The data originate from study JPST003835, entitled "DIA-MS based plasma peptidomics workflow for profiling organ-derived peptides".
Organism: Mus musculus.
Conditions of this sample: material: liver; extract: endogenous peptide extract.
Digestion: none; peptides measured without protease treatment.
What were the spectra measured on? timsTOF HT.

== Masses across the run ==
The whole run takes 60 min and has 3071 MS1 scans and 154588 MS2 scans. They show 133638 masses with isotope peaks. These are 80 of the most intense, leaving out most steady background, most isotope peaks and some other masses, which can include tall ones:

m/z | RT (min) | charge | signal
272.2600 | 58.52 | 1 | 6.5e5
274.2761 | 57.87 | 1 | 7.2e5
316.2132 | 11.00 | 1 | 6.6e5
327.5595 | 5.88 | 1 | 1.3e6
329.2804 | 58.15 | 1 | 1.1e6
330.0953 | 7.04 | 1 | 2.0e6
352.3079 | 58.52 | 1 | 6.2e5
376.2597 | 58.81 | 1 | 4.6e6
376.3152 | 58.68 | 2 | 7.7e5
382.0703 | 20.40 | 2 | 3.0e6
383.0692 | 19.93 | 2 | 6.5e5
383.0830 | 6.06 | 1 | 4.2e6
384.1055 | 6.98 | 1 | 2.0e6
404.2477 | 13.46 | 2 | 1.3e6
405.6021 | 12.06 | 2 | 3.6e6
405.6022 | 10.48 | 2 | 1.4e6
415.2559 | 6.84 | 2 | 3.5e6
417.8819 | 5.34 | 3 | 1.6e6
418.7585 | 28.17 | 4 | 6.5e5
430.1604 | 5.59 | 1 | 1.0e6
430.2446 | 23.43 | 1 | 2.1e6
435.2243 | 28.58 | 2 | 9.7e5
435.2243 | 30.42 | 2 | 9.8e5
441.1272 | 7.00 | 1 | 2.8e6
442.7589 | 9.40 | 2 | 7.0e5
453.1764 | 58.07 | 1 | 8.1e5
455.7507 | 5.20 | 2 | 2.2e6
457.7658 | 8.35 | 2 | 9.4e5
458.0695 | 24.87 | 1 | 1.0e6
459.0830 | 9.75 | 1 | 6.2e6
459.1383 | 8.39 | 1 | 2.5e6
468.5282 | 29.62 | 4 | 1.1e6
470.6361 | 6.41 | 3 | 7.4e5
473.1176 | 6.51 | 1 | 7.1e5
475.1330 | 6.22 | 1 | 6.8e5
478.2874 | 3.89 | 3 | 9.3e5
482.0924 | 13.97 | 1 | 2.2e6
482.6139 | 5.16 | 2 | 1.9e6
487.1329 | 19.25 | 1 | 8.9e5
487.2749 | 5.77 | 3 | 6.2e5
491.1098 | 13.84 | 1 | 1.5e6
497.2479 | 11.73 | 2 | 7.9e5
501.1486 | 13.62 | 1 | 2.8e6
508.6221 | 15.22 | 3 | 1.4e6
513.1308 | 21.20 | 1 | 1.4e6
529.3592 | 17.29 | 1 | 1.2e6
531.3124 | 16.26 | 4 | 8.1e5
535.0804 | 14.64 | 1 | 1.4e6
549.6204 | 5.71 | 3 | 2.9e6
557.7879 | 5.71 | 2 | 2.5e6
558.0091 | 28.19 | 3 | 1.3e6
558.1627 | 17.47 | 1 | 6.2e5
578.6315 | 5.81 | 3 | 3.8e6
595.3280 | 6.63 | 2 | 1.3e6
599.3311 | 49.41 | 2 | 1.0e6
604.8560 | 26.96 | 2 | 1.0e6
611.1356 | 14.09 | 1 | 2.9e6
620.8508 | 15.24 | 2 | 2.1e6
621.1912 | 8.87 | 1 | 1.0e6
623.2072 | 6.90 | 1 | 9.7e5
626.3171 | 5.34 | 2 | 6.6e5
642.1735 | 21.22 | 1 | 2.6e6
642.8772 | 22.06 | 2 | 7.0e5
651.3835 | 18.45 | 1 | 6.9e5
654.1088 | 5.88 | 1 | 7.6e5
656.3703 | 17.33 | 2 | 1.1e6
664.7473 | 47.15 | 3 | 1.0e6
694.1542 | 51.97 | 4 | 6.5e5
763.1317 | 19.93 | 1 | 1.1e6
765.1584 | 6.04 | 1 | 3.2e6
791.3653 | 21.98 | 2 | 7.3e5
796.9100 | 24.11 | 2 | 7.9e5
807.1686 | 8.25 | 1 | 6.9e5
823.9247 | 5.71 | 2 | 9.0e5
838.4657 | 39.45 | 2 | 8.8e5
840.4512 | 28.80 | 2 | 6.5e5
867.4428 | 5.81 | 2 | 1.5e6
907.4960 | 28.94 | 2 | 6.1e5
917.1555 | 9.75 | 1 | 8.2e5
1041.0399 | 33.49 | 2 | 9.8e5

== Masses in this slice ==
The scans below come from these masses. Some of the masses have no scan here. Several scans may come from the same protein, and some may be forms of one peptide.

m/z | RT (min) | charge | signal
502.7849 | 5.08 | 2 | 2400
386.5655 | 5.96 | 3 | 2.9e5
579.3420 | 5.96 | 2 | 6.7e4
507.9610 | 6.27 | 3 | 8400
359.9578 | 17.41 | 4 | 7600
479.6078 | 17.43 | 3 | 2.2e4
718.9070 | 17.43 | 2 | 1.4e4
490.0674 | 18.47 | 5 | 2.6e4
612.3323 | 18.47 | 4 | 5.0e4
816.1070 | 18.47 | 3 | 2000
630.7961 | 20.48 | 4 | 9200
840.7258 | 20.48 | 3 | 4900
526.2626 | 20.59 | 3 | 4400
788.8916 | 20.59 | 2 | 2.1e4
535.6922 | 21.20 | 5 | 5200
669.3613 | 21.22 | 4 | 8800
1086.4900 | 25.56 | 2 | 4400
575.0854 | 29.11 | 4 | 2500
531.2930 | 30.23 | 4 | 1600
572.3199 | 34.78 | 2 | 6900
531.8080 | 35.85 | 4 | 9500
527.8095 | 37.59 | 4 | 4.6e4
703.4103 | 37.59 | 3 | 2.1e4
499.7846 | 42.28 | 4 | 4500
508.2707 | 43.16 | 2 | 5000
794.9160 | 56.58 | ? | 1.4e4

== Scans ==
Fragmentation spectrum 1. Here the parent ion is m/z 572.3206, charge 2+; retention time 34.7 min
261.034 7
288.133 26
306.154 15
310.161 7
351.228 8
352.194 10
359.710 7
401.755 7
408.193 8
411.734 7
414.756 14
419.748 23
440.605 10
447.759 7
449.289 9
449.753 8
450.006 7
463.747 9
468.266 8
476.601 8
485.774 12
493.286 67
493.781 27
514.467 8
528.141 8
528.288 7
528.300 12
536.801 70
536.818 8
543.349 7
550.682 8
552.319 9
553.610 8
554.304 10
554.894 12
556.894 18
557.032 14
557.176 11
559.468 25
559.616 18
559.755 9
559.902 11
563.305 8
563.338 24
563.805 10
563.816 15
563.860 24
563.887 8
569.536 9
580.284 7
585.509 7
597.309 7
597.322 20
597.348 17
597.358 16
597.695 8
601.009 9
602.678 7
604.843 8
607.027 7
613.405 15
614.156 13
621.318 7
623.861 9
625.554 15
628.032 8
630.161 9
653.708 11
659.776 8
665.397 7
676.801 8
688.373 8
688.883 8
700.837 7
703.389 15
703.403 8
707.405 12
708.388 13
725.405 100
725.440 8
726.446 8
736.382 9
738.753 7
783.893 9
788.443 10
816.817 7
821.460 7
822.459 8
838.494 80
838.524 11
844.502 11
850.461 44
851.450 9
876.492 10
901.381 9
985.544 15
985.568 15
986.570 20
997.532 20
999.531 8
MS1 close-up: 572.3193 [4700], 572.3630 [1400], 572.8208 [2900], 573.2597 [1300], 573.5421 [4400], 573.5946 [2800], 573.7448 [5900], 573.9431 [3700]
Peptide candidates:
- ASFLQRFFK - very high, 99%
What each peak is: 288.133 is b3-18, 352.194 is b6(2+), 419.748 is y6(2+), 493.286 is y7(2+), 528.288 is y8-17(2+), 536.801 is y8(2+), 563.305 is precursor-18(2+), 563.805 is precursor-17(2+), 597.348 is y4, 703.389 is b6, 708.388 is y5-17, 725.405 is y5, 821.460 is y6-17, 822.459 is a7, 838.494 is y6, 850.461 is b7, 985.568 is y7, 997.532 is b8

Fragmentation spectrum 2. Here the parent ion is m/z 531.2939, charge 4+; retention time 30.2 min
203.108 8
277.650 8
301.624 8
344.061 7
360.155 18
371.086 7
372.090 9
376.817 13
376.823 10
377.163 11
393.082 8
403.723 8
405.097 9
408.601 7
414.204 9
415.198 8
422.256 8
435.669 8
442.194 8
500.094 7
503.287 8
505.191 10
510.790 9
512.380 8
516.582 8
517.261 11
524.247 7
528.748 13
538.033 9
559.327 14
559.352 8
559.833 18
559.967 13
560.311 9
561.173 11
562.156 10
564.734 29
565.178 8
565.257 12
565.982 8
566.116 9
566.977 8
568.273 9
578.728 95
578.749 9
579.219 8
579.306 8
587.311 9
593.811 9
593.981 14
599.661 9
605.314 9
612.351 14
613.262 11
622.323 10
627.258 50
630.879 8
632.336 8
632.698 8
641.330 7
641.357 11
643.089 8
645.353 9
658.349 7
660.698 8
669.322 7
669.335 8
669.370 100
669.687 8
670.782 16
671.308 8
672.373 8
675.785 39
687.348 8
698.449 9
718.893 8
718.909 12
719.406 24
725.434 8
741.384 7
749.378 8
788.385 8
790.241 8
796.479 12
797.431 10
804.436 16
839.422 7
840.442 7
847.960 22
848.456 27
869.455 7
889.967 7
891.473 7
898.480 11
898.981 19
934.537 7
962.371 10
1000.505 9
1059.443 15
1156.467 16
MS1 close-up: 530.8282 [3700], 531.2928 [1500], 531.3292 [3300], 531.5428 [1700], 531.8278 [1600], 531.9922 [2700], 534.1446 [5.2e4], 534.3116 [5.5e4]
Peptide candidates:
- VAGVTSGNVGYLAHAIHQVTK - very high, 99%
What each peak is: 559.327 is y10(2+), 559.833 is y10(2+) iso1, 612.351 is y5, 632.336 is y18(3+), 669.322 is b8-17, 669.370 is y12(2+), 718.909 is y13(2+), 725.434 is y6, 796.479 is y7, 804.436 is y15(2+), 847.960 is y16(2+), 848.456 is y16(2+) iso1, 889.967 is y17-17(2+), 898.480 is y17(2+), 898.981 is y17(2+) iso1

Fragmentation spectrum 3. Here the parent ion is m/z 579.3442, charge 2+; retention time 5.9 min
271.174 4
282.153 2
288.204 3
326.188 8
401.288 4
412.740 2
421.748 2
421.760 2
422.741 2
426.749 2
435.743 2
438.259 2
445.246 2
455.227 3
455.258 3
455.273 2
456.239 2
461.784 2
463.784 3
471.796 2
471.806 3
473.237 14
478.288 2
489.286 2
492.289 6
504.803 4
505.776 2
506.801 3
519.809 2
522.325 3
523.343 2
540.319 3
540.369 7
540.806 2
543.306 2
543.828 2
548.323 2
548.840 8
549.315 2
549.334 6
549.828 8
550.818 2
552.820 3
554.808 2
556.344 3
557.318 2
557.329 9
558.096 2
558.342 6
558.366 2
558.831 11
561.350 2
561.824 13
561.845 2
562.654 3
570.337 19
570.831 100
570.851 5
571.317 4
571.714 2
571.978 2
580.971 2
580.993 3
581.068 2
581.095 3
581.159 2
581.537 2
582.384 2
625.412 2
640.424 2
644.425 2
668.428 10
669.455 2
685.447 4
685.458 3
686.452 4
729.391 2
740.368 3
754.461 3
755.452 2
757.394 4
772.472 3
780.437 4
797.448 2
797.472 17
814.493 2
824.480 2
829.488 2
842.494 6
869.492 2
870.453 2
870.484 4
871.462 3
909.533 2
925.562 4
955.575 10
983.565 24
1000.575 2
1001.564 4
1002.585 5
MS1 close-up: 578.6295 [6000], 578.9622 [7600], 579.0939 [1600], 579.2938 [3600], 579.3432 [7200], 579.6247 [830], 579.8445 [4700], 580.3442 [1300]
Peptide candidates:
- GGTKEQRILR - very high, 99%
What each peak is: 271.174 is y2-17, 288.204 is y2, 326.188 is b4-18, 401.288 is y3, 435.743 is b8(2+), 455.227 is b5-18, 471.796 is y7(2+), 473.237 is b5, 492.289 is b9(2+), 522.325 is y8(2+), 540.369 is y4-17, 570.337 is precursor-18(2+), 570.831 is precursor-17(2+), 668.428 is y5-17, 685.447 is y5, 740.368 is b7-17, 757.394 is b7, 797.472 is y6-17, 814.493 is y6, 870.484 is b8, 925.562 is y7-17, 955.575 is a9, 983.565 is b9

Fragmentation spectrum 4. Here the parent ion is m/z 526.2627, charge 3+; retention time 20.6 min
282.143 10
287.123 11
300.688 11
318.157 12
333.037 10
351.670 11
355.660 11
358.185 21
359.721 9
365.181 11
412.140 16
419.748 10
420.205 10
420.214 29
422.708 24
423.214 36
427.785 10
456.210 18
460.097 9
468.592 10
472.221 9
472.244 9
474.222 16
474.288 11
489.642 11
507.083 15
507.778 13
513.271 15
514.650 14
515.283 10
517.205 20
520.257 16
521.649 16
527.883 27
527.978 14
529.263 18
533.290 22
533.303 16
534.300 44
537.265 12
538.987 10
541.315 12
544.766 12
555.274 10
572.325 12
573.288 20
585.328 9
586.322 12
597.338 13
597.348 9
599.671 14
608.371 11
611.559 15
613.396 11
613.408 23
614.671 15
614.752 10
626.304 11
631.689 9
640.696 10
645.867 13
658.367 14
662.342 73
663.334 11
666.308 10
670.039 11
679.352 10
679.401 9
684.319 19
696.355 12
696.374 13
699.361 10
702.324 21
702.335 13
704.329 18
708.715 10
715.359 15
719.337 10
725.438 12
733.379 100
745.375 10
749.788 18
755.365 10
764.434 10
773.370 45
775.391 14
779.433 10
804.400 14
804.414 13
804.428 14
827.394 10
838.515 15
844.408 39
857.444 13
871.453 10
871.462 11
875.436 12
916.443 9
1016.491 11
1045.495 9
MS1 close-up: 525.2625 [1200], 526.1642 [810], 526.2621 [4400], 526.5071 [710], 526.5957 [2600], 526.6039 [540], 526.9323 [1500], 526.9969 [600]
Peptide candidates:
- [Acetyl]-SEKSVEAAAELSAKD - very high, 99%
What each peak is: 351.670 is b6(2+), 358.185 is y7-18(2+), 420.205 is y4, 422.708 is b8(2+), 456.210 is b4-18, 474.222 is b4, 515.283 is y5-18, 520.257 is precursor-18(3+), 533.290 is y5, 555.274 is b5-18, 573.288 is b5, 662.342 is y6, 684.319 is b6-18, 702.335 is b6, 715.359 is y7-18, 733.379 is y7, 745.375 is a7, 755.365 is b7-18, 773.370 is b7, 804.414 is y8, 827.394 is b8-17, 844.408 is b8, 857.444 is y9-18, 875.436 is y9

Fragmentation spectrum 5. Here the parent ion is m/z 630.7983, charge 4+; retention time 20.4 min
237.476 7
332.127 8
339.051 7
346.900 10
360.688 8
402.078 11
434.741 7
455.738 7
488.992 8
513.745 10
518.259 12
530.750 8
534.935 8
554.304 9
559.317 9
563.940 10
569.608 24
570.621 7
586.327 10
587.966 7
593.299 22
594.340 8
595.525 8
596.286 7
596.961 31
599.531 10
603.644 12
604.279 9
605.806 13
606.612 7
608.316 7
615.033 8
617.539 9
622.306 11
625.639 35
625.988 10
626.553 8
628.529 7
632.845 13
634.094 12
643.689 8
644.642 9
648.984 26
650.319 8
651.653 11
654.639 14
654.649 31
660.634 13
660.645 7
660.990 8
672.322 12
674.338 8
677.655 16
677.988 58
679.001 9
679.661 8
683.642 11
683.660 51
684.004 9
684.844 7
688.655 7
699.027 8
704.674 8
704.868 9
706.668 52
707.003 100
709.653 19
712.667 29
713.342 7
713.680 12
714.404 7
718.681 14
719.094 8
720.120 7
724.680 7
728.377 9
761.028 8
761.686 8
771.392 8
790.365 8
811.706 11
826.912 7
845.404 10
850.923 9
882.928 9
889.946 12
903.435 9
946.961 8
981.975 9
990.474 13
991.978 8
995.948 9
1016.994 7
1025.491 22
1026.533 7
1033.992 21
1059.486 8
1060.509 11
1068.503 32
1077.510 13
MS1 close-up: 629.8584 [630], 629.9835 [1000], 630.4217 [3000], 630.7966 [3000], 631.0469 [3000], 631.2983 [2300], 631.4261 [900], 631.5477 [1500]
Peptide candidates:
- KPGEFIHTNWTGHGGSVSSSSYNA - high, 90%
What each peak is: 455.738 is b8(2+), 569.608 is b16(3+), 605.806 is b10(2+), 654.639 is y19(3+), 660.645 is b19(3+), 684.844 is b12(2+), 718.681 is b21(3+), 845.404 is b16-17(2+), 903.435 is b17(2+), 946.961 is b18(2+), 981.975 is b19-17(2+), 990.474 is b19(2+), 1025.491 is b20-17(2+), 1033.992 is b20(2+), 1068.503 is b21-18(2+), 1077.510 is b21(2+)

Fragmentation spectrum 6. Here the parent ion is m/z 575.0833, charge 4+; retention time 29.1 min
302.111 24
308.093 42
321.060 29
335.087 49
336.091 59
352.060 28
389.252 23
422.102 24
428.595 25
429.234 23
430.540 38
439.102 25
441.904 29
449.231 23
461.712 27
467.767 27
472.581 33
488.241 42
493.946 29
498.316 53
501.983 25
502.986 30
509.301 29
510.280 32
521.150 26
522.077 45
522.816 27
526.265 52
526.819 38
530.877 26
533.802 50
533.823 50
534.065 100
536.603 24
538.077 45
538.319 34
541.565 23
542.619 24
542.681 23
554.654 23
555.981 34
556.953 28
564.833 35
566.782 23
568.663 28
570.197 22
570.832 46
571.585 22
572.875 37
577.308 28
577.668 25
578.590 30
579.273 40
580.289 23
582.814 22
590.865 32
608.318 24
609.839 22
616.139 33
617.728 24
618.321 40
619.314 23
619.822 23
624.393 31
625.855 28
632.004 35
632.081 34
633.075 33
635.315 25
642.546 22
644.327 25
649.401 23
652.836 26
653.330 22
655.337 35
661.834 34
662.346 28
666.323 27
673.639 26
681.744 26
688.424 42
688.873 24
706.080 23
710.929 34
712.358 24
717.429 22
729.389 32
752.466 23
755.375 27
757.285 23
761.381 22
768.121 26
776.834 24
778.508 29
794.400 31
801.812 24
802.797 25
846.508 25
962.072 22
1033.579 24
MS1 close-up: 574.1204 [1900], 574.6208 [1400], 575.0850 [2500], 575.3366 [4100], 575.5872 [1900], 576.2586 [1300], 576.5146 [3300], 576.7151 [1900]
Peptide candidates:
- PRPEQWKEIASVVKKKNLF - high, 90%
What each peak is: 389.252 is y6(2+), 501.983 is y13(3+), 526.265 is b8(2+), 570.832 is precursor-17(4+), 582.814 is b9(2+), 608.318 is b5, 618.321 is b10(2+), 649.401 is y5, 652.836 is b11-18(2+), 653.330 is b11-17(2+), 661.834 is b11(2+), 688.424 is y12(2+), 752.466 is y13(2+), 794.400 is b6

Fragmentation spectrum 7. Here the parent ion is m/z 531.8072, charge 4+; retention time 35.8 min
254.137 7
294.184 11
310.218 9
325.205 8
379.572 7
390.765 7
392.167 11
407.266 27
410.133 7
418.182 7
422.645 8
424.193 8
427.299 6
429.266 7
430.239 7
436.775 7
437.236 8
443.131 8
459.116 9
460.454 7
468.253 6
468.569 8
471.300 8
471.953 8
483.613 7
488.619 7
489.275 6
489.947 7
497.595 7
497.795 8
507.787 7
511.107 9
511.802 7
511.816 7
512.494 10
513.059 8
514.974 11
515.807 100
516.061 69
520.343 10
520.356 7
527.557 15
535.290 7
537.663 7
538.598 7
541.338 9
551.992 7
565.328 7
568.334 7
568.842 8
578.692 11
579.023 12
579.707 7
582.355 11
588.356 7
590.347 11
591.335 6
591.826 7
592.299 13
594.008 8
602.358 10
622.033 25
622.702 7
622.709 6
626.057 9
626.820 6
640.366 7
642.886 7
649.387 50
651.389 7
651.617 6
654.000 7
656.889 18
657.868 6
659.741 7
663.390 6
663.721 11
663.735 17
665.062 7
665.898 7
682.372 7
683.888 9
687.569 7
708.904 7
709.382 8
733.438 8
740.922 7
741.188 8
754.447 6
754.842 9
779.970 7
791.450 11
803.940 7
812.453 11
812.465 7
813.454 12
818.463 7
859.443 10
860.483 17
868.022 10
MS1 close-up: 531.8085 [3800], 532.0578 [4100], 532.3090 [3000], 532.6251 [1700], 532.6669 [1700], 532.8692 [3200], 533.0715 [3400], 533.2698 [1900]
Peptide candidates:
- M[Oxidation]LMPKKNRIAIYELLFK - low, 50%
- MLM[Oxidation]PKKNRIAIYELLFK - low, 45%
What each peak is (first sequence): 294.184 is y2, 325.205 is y5(2+), 392.167 is b3, 407.266 is y3, 515.807 is precursor-64(4+), 516.061 is precursor-64(4+) iso1, 520.356 is y4, 527.557 is precursor-17(4+), 591.335 is b10-18(2+), 591.826 is b10-17(2+), 622.033 is y15(3+), 649.387 is y5, 656.889 is b11(2+), 659.741 is y16(3+), 754.447 is y12(2+), 812.453 is y6, 813.454 is y6 iso1, 859.443 is b7

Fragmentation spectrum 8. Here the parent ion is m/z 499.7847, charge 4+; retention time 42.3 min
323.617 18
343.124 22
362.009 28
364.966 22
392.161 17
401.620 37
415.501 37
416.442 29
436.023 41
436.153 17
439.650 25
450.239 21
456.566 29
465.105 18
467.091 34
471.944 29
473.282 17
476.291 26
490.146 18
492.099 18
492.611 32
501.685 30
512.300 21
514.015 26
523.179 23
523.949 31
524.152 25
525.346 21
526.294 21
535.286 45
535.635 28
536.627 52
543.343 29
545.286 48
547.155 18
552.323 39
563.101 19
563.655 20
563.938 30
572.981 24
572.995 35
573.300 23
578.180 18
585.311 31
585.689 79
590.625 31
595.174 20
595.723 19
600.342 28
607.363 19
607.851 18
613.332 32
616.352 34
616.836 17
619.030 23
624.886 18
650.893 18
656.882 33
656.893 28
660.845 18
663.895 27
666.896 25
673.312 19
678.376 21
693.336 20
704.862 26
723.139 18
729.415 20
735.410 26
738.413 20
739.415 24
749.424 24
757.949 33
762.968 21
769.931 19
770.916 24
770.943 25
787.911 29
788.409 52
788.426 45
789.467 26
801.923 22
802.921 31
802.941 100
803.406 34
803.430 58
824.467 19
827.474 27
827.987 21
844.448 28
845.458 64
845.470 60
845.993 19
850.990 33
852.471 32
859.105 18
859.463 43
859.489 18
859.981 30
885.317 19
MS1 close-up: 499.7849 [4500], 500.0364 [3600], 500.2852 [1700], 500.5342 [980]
Peptide candidates:
- MLM[Oxidation]PKKNRIAIYELLF - low, 45%
- M[Oxidation]LMPKKNRIAIYELLF - low, 45%
What each peak is (first sequence): 392.161 is b3, 492.611 is b12(3+), 535.635 is b13(3+), 600.342 is b10(2+), 656.882 is b11(2+), 729.415 is b12-18(2+), 738.413 is b12(2+), 802.941 is b13(2+), 859.463 is b7, 859.489 is b14(2+)

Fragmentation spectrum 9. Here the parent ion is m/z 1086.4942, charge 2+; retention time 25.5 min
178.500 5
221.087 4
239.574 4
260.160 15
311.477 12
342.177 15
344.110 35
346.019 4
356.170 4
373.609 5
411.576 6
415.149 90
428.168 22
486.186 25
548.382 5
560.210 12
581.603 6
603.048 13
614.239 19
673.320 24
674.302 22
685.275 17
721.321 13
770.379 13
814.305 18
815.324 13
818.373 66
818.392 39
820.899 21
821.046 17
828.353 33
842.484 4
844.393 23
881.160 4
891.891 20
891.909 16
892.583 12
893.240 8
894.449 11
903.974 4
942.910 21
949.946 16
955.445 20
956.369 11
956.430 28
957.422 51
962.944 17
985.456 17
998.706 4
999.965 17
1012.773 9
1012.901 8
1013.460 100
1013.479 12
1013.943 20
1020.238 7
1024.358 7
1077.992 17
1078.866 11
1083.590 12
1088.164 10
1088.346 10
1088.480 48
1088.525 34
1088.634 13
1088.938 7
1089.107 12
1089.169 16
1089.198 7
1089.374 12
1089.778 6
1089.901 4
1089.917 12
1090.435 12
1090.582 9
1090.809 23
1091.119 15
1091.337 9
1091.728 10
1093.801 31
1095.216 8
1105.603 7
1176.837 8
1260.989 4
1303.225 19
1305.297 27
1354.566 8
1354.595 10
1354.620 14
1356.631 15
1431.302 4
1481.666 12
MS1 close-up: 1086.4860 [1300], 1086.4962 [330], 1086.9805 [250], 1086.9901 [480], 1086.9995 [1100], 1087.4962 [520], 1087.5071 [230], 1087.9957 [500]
Peptide candidates:
- [Acetyl]-GEDAAQAEKFQHPNTDMLQ - very high, 99%
What each peak is: 260.160 is y2, 342.177 is int AAQA, 344.110 is b3, 415.149 is b4, 486.186 is b5, 614.239 is b6, 685.275 is b7, 721.321 is y6, 814.305 is b8, 818.373 is y7, 955.445 is y8, 1013.460 is b18(2+), 1077.992 is precursor-17(2+), 1354.595 is b12

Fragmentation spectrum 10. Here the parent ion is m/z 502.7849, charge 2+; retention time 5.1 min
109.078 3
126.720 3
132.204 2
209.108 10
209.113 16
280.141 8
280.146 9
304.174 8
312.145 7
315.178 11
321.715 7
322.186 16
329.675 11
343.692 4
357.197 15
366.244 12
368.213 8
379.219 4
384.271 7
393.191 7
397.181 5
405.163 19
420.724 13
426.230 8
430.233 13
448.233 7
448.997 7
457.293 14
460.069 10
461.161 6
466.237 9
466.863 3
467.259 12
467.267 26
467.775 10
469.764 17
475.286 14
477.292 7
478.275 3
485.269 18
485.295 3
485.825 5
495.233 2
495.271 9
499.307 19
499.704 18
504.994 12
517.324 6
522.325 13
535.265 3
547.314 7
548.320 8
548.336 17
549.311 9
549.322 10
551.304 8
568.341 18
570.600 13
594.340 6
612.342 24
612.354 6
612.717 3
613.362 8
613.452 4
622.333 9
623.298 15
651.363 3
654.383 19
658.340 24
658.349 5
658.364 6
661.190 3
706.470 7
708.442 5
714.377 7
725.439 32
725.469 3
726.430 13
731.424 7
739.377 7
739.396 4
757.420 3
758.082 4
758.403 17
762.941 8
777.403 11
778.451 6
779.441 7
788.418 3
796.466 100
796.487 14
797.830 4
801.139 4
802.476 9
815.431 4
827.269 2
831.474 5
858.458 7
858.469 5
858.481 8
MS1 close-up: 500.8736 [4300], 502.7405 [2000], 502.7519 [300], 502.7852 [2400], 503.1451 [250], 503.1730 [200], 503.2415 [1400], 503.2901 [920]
Relative to scan 2, this peptide measures about 1117.59 Da lighter. Shared peaks include scan 2's y5, y6 and y7.
Peptide candidates:
- AHAIHQVTK - very high, 99%
What each peak is: 280.141 is b3, 322.186 is int HAI, 329.675 is b6(2+), 420.724 is b8-18(2+), 467.267 is y8(2+), 475.286 is y4, 478.275 is int IHQV, 594.340 is y5-18, 612.342 is y5, 658.340 is b6, 725.439 is y6, 739.396 is b7-18, 757.420 is b7, 778.451 is y7-18, 779.441 is y7-17, 796.466 is y7, 858.458 is b8

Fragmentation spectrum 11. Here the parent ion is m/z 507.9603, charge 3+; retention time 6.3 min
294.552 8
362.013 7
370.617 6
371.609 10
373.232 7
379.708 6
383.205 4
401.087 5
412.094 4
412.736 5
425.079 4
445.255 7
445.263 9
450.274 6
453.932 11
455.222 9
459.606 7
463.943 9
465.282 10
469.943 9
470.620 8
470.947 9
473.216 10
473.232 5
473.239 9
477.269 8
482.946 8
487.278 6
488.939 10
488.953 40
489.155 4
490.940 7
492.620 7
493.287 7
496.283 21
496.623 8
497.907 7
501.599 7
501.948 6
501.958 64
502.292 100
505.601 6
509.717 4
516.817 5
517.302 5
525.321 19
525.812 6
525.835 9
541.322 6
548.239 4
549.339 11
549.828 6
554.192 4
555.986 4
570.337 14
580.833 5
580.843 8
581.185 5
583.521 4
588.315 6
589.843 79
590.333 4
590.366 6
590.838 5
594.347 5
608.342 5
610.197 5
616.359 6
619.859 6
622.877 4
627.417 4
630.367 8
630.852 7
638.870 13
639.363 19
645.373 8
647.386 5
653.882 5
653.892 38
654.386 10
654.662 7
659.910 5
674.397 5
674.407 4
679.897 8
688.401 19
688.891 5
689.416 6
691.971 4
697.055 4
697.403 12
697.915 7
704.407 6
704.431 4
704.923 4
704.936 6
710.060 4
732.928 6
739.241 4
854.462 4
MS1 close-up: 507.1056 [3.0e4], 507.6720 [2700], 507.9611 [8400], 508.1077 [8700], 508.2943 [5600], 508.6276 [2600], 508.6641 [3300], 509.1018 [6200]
Against scan 3, this peptide measures about 364.19 Da heavier. The peaks in common include that scan's b5. Moved by the same mass, divided by the ion's charge: that scan's y7(2+) to 653.892 (y10(2+) here), y8(2+) to 704.407 (y11(2+) here).
Peptide candidates:
- GGTKEQRILRHVQ - very high, 99%
What each peak is: 383.205 is y3, 455.222 is b5-18, 469.943 is y11(3+), 473.232 is b5, 488.953 is y12(3+), 501.958 is precursor-18(3+), 502.292 is precursor-17(3+), 525.321 is y8(2+), 570.337 is b10(2+), 580.833 is y9-18(2+), 589.843 is y9(2+), 638.870 is b11(2+), 645.373 is y10-17(2+), 653.892 is y10(2+), 679.897 is b12-17(2+), 688.401 is b12(2+), 704.407 is y11(2+), 732.928 is y12(2+)

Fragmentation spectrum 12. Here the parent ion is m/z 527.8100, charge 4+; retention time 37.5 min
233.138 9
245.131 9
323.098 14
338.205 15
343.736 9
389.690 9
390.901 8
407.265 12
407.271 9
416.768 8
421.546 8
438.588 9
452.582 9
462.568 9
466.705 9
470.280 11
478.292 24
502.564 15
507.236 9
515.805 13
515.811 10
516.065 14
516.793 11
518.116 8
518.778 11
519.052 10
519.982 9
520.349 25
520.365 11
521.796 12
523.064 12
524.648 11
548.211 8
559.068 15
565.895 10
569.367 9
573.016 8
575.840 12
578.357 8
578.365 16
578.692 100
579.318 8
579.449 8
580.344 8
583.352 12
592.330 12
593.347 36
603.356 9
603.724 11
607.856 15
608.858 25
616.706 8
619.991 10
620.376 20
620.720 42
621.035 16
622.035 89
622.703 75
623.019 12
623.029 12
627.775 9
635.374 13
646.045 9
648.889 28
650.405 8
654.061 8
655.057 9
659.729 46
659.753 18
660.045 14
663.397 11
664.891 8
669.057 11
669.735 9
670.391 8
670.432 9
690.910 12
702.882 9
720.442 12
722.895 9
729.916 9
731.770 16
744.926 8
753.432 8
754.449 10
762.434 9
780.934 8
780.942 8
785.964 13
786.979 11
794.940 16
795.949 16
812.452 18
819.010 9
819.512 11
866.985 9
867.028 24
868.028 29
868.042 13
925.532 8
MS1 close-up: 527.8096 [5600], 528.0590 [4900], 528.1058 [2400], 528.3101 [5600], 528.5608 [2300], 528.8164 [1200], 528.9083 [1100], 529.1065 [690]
Peptide candidates:
- MLMPKKNRIAIYELLFK - very high, 99%
What each peak is: 245.131 is b2, 407.265 is y3, 520.349 is y4, 578.357 is y14(3+), 622.035 is y15(3+), 648.889 is b11(2+), 659.729 is y16(3+), 754.449 is y12(2+), 794.940 is b13(2+), 812.452 is y6, 867.028 is y14(2+), 925.532 is y7

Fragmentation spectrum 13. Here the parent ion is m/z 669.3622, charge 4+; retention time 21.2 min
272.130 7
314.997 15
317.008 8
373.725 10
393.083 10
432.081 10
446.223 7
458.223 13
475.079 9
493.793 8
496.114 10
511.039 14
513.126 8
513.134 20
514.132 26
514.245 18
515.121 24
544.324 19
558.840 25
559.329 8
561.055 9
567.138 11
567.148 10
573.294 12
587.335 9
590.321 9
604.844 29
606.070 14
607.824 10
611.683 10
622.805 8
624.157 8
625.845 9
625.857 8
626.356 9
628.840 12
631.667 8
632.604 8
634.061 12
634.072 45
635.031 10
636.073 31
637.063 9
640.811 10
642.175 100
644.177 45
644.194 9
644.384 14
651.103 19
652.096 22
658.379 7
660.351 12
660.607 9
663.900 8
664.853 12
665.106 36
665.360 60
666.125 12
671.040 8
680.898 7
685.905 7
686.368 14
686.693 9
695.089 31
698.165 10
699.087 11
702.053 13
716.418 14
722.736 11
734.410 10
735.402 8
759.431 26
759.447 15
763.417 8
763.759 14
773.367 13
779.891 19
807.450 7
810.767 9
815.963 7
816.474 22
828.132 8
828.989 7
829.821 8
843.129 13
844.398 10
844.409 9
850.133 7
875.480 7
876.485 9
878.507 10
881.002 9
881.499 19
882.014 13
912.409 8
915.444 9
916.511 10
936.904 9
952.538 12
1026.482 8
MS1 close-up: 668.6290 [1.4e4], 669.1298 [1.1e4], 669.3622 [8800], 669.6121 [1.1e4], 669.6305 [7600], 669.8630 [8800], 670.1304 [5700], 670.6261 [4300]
Relative to scan 4, the neutral mass is about 1097.65 Da heavier. Shared peaks include that scan's b5, b7 and b8.
Peptide candidates:
- [Acetyl]-SEKSVEAAAELSAKDLKEKKDKVE - very high, 99%
What each peak is: 373.725 is y6(2+), 458.223 is b9(2+), 544.324 is y14(3+), 558.840 is y9(2+), 573.294 is b5, 587.335 is y15(3+), 604.844 is y22(4+), 622.805 is b12(2+), 658.379 is y18(3+), 664.853 is precursor-18(4+), 665.106 is precursor-17(4+), 665.360 is precursor-17(4+) iso1, 686.368 is b19(3+), 734.410 is y20(3+), 759.431 is y13(2+), 763.417 is y21(3+), 773.367 is b7, 779.891 is b15(2+), 807.450 is y14-17(2+), 815.963 is y14(2+), 843.129 is b23(3+), 844.409 is b8, 875.480 is y7, 915.444 is b9, 1026.482 is b10-18

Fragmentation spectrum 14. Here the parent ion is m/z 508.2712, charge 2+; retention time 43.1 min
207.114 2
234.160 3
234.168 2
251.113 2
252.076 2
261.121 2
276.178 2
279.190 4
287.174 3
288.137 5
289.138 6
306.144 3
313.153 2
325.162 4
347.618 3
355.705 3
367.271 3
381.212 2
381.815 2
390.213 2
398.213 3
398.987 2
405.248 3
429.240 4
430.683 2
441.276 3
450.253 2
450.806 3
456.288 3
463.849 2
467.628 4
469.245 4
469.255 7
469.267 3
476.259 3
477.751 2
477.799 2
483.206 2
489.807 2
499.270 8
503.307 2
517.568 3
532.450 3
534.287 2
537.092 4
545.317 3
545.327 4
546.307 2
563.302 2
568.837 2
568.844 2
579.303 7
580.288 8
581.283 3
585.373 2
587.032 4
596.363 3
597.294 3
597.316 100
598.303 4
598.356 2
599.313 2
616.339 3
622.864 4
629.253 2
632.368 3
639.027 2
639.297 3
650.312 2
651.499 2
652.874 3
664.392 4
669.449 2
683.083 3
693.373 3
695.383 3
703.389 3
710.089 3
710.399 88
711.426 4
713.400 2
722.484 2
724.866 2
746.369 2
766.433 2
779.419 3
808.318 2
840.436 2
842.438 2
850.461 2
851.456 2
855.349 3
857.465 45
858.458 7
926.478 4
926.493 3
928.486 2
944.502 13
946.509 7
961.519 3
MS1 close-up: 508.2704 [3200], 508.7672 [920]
Relative to scan 1, the neutral mass is about 128.10 Da lighter. Shared peaks include that scan's b6 and b7. Moved by the same mass, divided by the ion's charge: scan 1's y4 to 469.255 (y3 here), y5 to 597.316 (y4 here), y6 to 710.399 (y5 here), y6(2+) to 355.705 (y5(2+) here), y7 to 857.465 (y6 here).
Peptide candidates:
- ASFLQRFF - very high, 99%
What each peak is: 288.137 is b3-18, 306.144 is b3, 313.153 is y2, 355.705 is y5(2+), 429.240 is y6(2+), 469.255 is y3, 499.270 is precursor-18(2+), 545.317 is int FLQR, 579.303 is y4-18, 580.288 is y4-17, 597.316 is y4, 693.373 is y5-17, 703.389 is b6, 710.399 is y5, 840.436 is y6-17, 850.461 is b7, 857.465 is y6, 926.493 is y7-18, 944.502 is y7

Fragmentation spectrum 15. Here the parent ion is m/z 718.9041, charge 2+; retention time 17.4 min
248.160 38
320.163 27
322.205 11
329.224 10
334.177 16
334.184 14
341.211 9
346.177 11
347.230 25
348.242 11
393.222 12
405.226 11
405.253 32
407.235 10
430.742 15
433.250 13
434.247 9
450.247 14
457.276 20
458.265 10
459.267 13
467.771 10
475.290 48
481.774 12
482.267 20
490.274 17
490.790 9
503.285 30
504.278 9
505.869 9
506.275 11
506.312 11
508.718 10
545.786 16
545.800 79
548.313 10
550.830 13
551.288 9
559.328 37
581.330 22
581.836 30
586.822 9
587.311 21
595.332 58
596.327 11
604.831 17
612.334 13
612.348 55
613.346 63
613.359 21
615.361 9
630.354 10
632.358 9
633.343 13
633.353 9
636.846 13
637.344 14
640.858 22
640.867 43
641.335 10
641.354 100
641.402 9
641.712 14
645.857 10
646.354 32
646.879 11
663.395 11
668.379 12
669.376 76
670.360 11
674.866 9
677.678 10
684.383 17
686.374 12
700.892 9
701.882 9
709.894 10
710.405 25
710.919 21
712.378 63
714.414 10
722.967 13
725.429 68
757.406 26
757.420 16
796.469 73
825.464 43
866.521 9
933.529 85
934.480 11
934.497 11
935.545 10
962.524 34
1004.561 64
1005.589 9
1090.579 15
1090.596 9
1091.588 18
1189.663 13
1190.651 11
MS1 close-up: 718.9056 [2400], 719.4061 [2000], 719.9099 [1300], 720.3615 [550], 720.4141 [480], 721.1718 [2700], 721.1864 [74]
Relative to scan 10, this peptide measures about 432.24 Da heavier. The peaks in common include scan 10's y4, y5, y6 and y7. Moved by the same mass, divided by the ion's charge: that scan's b3 to 712.378 (b7 here), b6 to 1090.579 (b10 here), b6(2+) to 545.800 (b10(2+) here), b7 to 1189.663 (b11 here).
Peptide candidates:
- VGYLAHAIHQVTK - very high, 99%
What each peak is: 248.160 is y2, 320.163 is b3, 329.224 is y3-18, 334.177 is int GYL, 347.230 is y3, 393.222 is int LAHA, 405.253 is a4, 433.250 is b4, 450.247 is int AIHQ, 457.276 is y4-18, 458.265 is y4-17, 475.290 is y4, 504.278 is b5, 545.800 is b10(2+), 559.328 is y10(2+), 586.822 is b11-17(2+), 595.332 is b11(2+), 612.348 is y5, 613.346 is a6, 632.358 is y11-17(2+), 636.846 is b12-18(2+), 637.344 is b12-17(2+), 640.858 is y11(2+), 641.335 is b6, 645.857 is b12(2+), 669.376 is y12(2+), 684.383 is a7, 709.894 is precursor-18(2+), 712.378 is b7, 725.429 is y6, 796.469 is y7, 825.464 is b8, 933.529 is y8, 962.524 is b9, 1004.561 is y9, 1090.579 is b10, 1091.588 is b10 iso1, 1189.663 is b11

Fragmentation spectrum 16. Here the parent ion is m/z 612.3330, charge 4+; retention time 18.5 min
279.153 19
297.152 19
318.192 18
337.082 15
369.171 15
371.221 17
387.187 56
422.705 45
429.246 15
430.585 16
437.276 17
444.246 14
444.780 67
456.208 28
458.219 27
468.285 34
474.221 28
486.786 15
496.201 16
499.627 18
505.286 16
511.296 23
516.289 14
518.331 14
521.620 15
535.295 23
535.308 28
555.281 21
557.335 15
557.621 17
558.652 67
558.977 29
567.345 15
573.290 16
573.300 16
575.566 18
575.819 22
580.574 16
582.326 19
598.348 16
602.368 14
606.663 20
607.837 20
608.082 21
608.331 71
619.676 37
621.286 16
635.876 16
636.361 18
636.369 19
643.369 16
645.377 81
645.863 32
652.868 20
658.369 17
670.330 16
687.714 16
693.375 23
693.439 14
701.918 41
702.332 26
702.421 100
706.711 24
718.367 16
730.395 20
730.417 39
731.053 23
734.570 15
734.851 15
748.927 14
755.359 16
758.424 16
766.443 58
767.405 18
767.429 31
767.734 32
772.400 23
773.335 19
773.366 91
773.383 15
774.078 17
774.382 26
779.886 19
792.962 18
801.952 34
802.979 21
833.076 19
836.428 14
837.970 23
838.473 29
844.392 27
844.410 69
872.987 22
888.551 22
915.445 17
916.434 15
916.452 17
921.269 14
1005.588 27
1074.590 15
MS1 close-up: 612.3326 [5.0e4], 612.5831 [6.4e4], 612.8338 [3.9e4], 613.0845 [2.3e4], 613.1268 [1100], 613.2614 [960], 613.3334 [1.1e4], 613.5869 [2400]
Against scan 13, the neutral mass is about 228.12 Da lighter. Recurring here: that scan's b5, b7, b8, b9, b9(2+) and b15(2+). Shifted by that mass, divided by the ion's charge: scan 13's y9(2+) to 444.780 (y7(2+) here), y13(2+) to 645.377 (y11(2+) here), y14(2+) to 701.918 (y12(2+) here), y14(3+) to 468.285 (y12(3+) here), y15(3+) to 511.296 (y13(3+) here).
Peptide candidates:
- [Acetyl]-SEKSVEAAAELSAKDLKEKKDK - very high, 99%
What each peak is: 387.187 is b3, 422.705 is b8(2+), 430.585 is y11(3+), 444.246 is int EKSV, 444.780 is y7(2+), 456.208 is b4-18, 458.219 is b9(2+), 468.285 is y12(3+), 474.221 is b4, 511.296 is y13(3+), 518.331 is y4, 555.281 is b5-18, 557.335 is y9-18(2+), 558.652 is y15(3+), 573.290 is b5, 582.326 is y16(3+), 607.837 is precursor-18(4+), 608.082 is precursor-17(4+), 636.369 is y11-18(2+), 645.377 is y11(2+), 658.369 is y18(3+), 701.918 is y12(2+), 702.332 is b6, 755.359 is b7-18, 766.443 is y13(2+), 767.405 is b21(3+), 767.734 is b21(3+) iso1, 773.366 is b7, 779.886 is b15(2+), 792.962 is y14-18(2+), 801.952 is y14(2+), 836.428 is b16(2+), 844.410 is b8, 872.987 is y16(2+), 888.551 is y7, 915.445 is b9, 916.452 is b9 iso1

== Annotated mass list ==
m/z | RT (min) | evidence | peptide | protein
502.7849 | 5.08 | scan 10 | AHAIHQVTK | Got2
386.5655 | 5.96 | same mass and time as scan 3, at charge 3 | GGTKEQRILR | Comt
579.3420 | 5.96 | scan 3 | GGTKEQRILR | Comt
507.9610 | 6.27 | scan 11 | GGTKEQRILRHVQ | Comt
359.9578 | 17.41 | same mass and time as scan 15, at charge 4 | VGYLAHAIHQVTK | Got2
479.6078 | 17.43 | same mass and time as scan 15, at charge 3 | VGYLAHAIHQVTK | Got2
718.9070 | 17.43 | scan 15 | VGYLAHAIHQVTK | Got2
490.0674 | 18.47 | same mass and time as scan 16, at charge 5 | [Acetyl]-SEKSVEAAAELSAKDLKEKKDK | Ptms
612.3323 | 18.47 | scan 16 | [Acetyl]-SEKSVEAAAELSAKDLKEKKDK | Ptms
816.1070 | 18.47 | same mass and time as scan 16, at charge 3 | [Acetyl]-SEKSVEAAAELSAKDLKEKKDK | Ptms
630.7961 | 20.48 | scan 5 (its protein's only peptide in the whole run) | KPGEFIHTNWTGHGGSVSSSSYNA | Pgd (rests on one peptide)
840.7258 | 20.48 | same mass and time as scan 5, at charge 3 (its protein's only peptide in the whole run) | KPGEFIHTNWTGHGGSVSSSSYNA | Pgd (rests on one peptide)
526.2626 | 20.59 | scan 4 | [Acetyl]-SEKSVEAAAELSAKD | Ptms
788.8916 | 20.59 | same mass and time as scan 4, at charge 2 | [Acetyl]-SEKSVEAAAELSAKD | Ptms
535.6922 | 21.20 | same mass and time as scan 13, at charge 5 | [Acetyl]-SEKSVEAAAELSAKDLKEKKDKVE | Ptms
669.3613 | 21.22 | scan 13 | [Acetyl]-SEKSVEAAAELSAKDLKEKKDKVE | Ptms
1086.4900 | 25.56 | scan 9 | [Acetyl]-GEDAAQAEKFQHPNTDMLQ | Cavin2
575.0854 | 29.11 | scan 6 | PRPEQWKEIASVVKKKNLF | Got2
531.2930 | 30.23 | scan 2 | VAGVTSGNVGYLAHAIHQVTK | Got2
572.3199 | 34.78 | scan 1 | ASFLQRFFK | Got2
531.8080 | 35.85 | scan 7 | M[Oxidation]LMPKKNRIAIYELLFK (site uncertain) | Rps10
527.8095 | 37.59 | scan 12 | MLMPKKNRIAIYELLFK | Rps10
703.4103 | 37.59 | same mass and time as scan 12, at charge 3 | MLMPKKNRIAIYELLFK | Rps10
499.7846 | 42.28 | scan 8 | MLM[Oxidation]PKKNRIAIYELLF (site uncertain) | Rps10
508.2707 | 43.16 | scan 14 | ASFLQRFF | Got2
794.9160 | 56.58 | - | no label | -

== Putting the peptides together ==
- Scans 1, 2, 6, 10, 14 and 15: 6 peptides of Aspartate aminotransferase, mitochondrial (Got2, P05202). These scans cover residues 142-150, 221-239 and 410-430 of its 430 residues.
- Scans 3 and 11: 2 peptides of Catechol O-methyltransferase (Comt, O88587). These scans cover residues 45-57 of its 265 residues.
- Scans 4, 13 and 16: 3 peptides of Parathymosin (Ptms, Q9D0J8). These scans cover residues 2-25 of its 101 residues.
- Scans 7, 8 and 12: 2 peptides of Small ribosomal subunit protein eS10 (Rps10, P63325). These scans cover residues 1-17 of its 165 residues.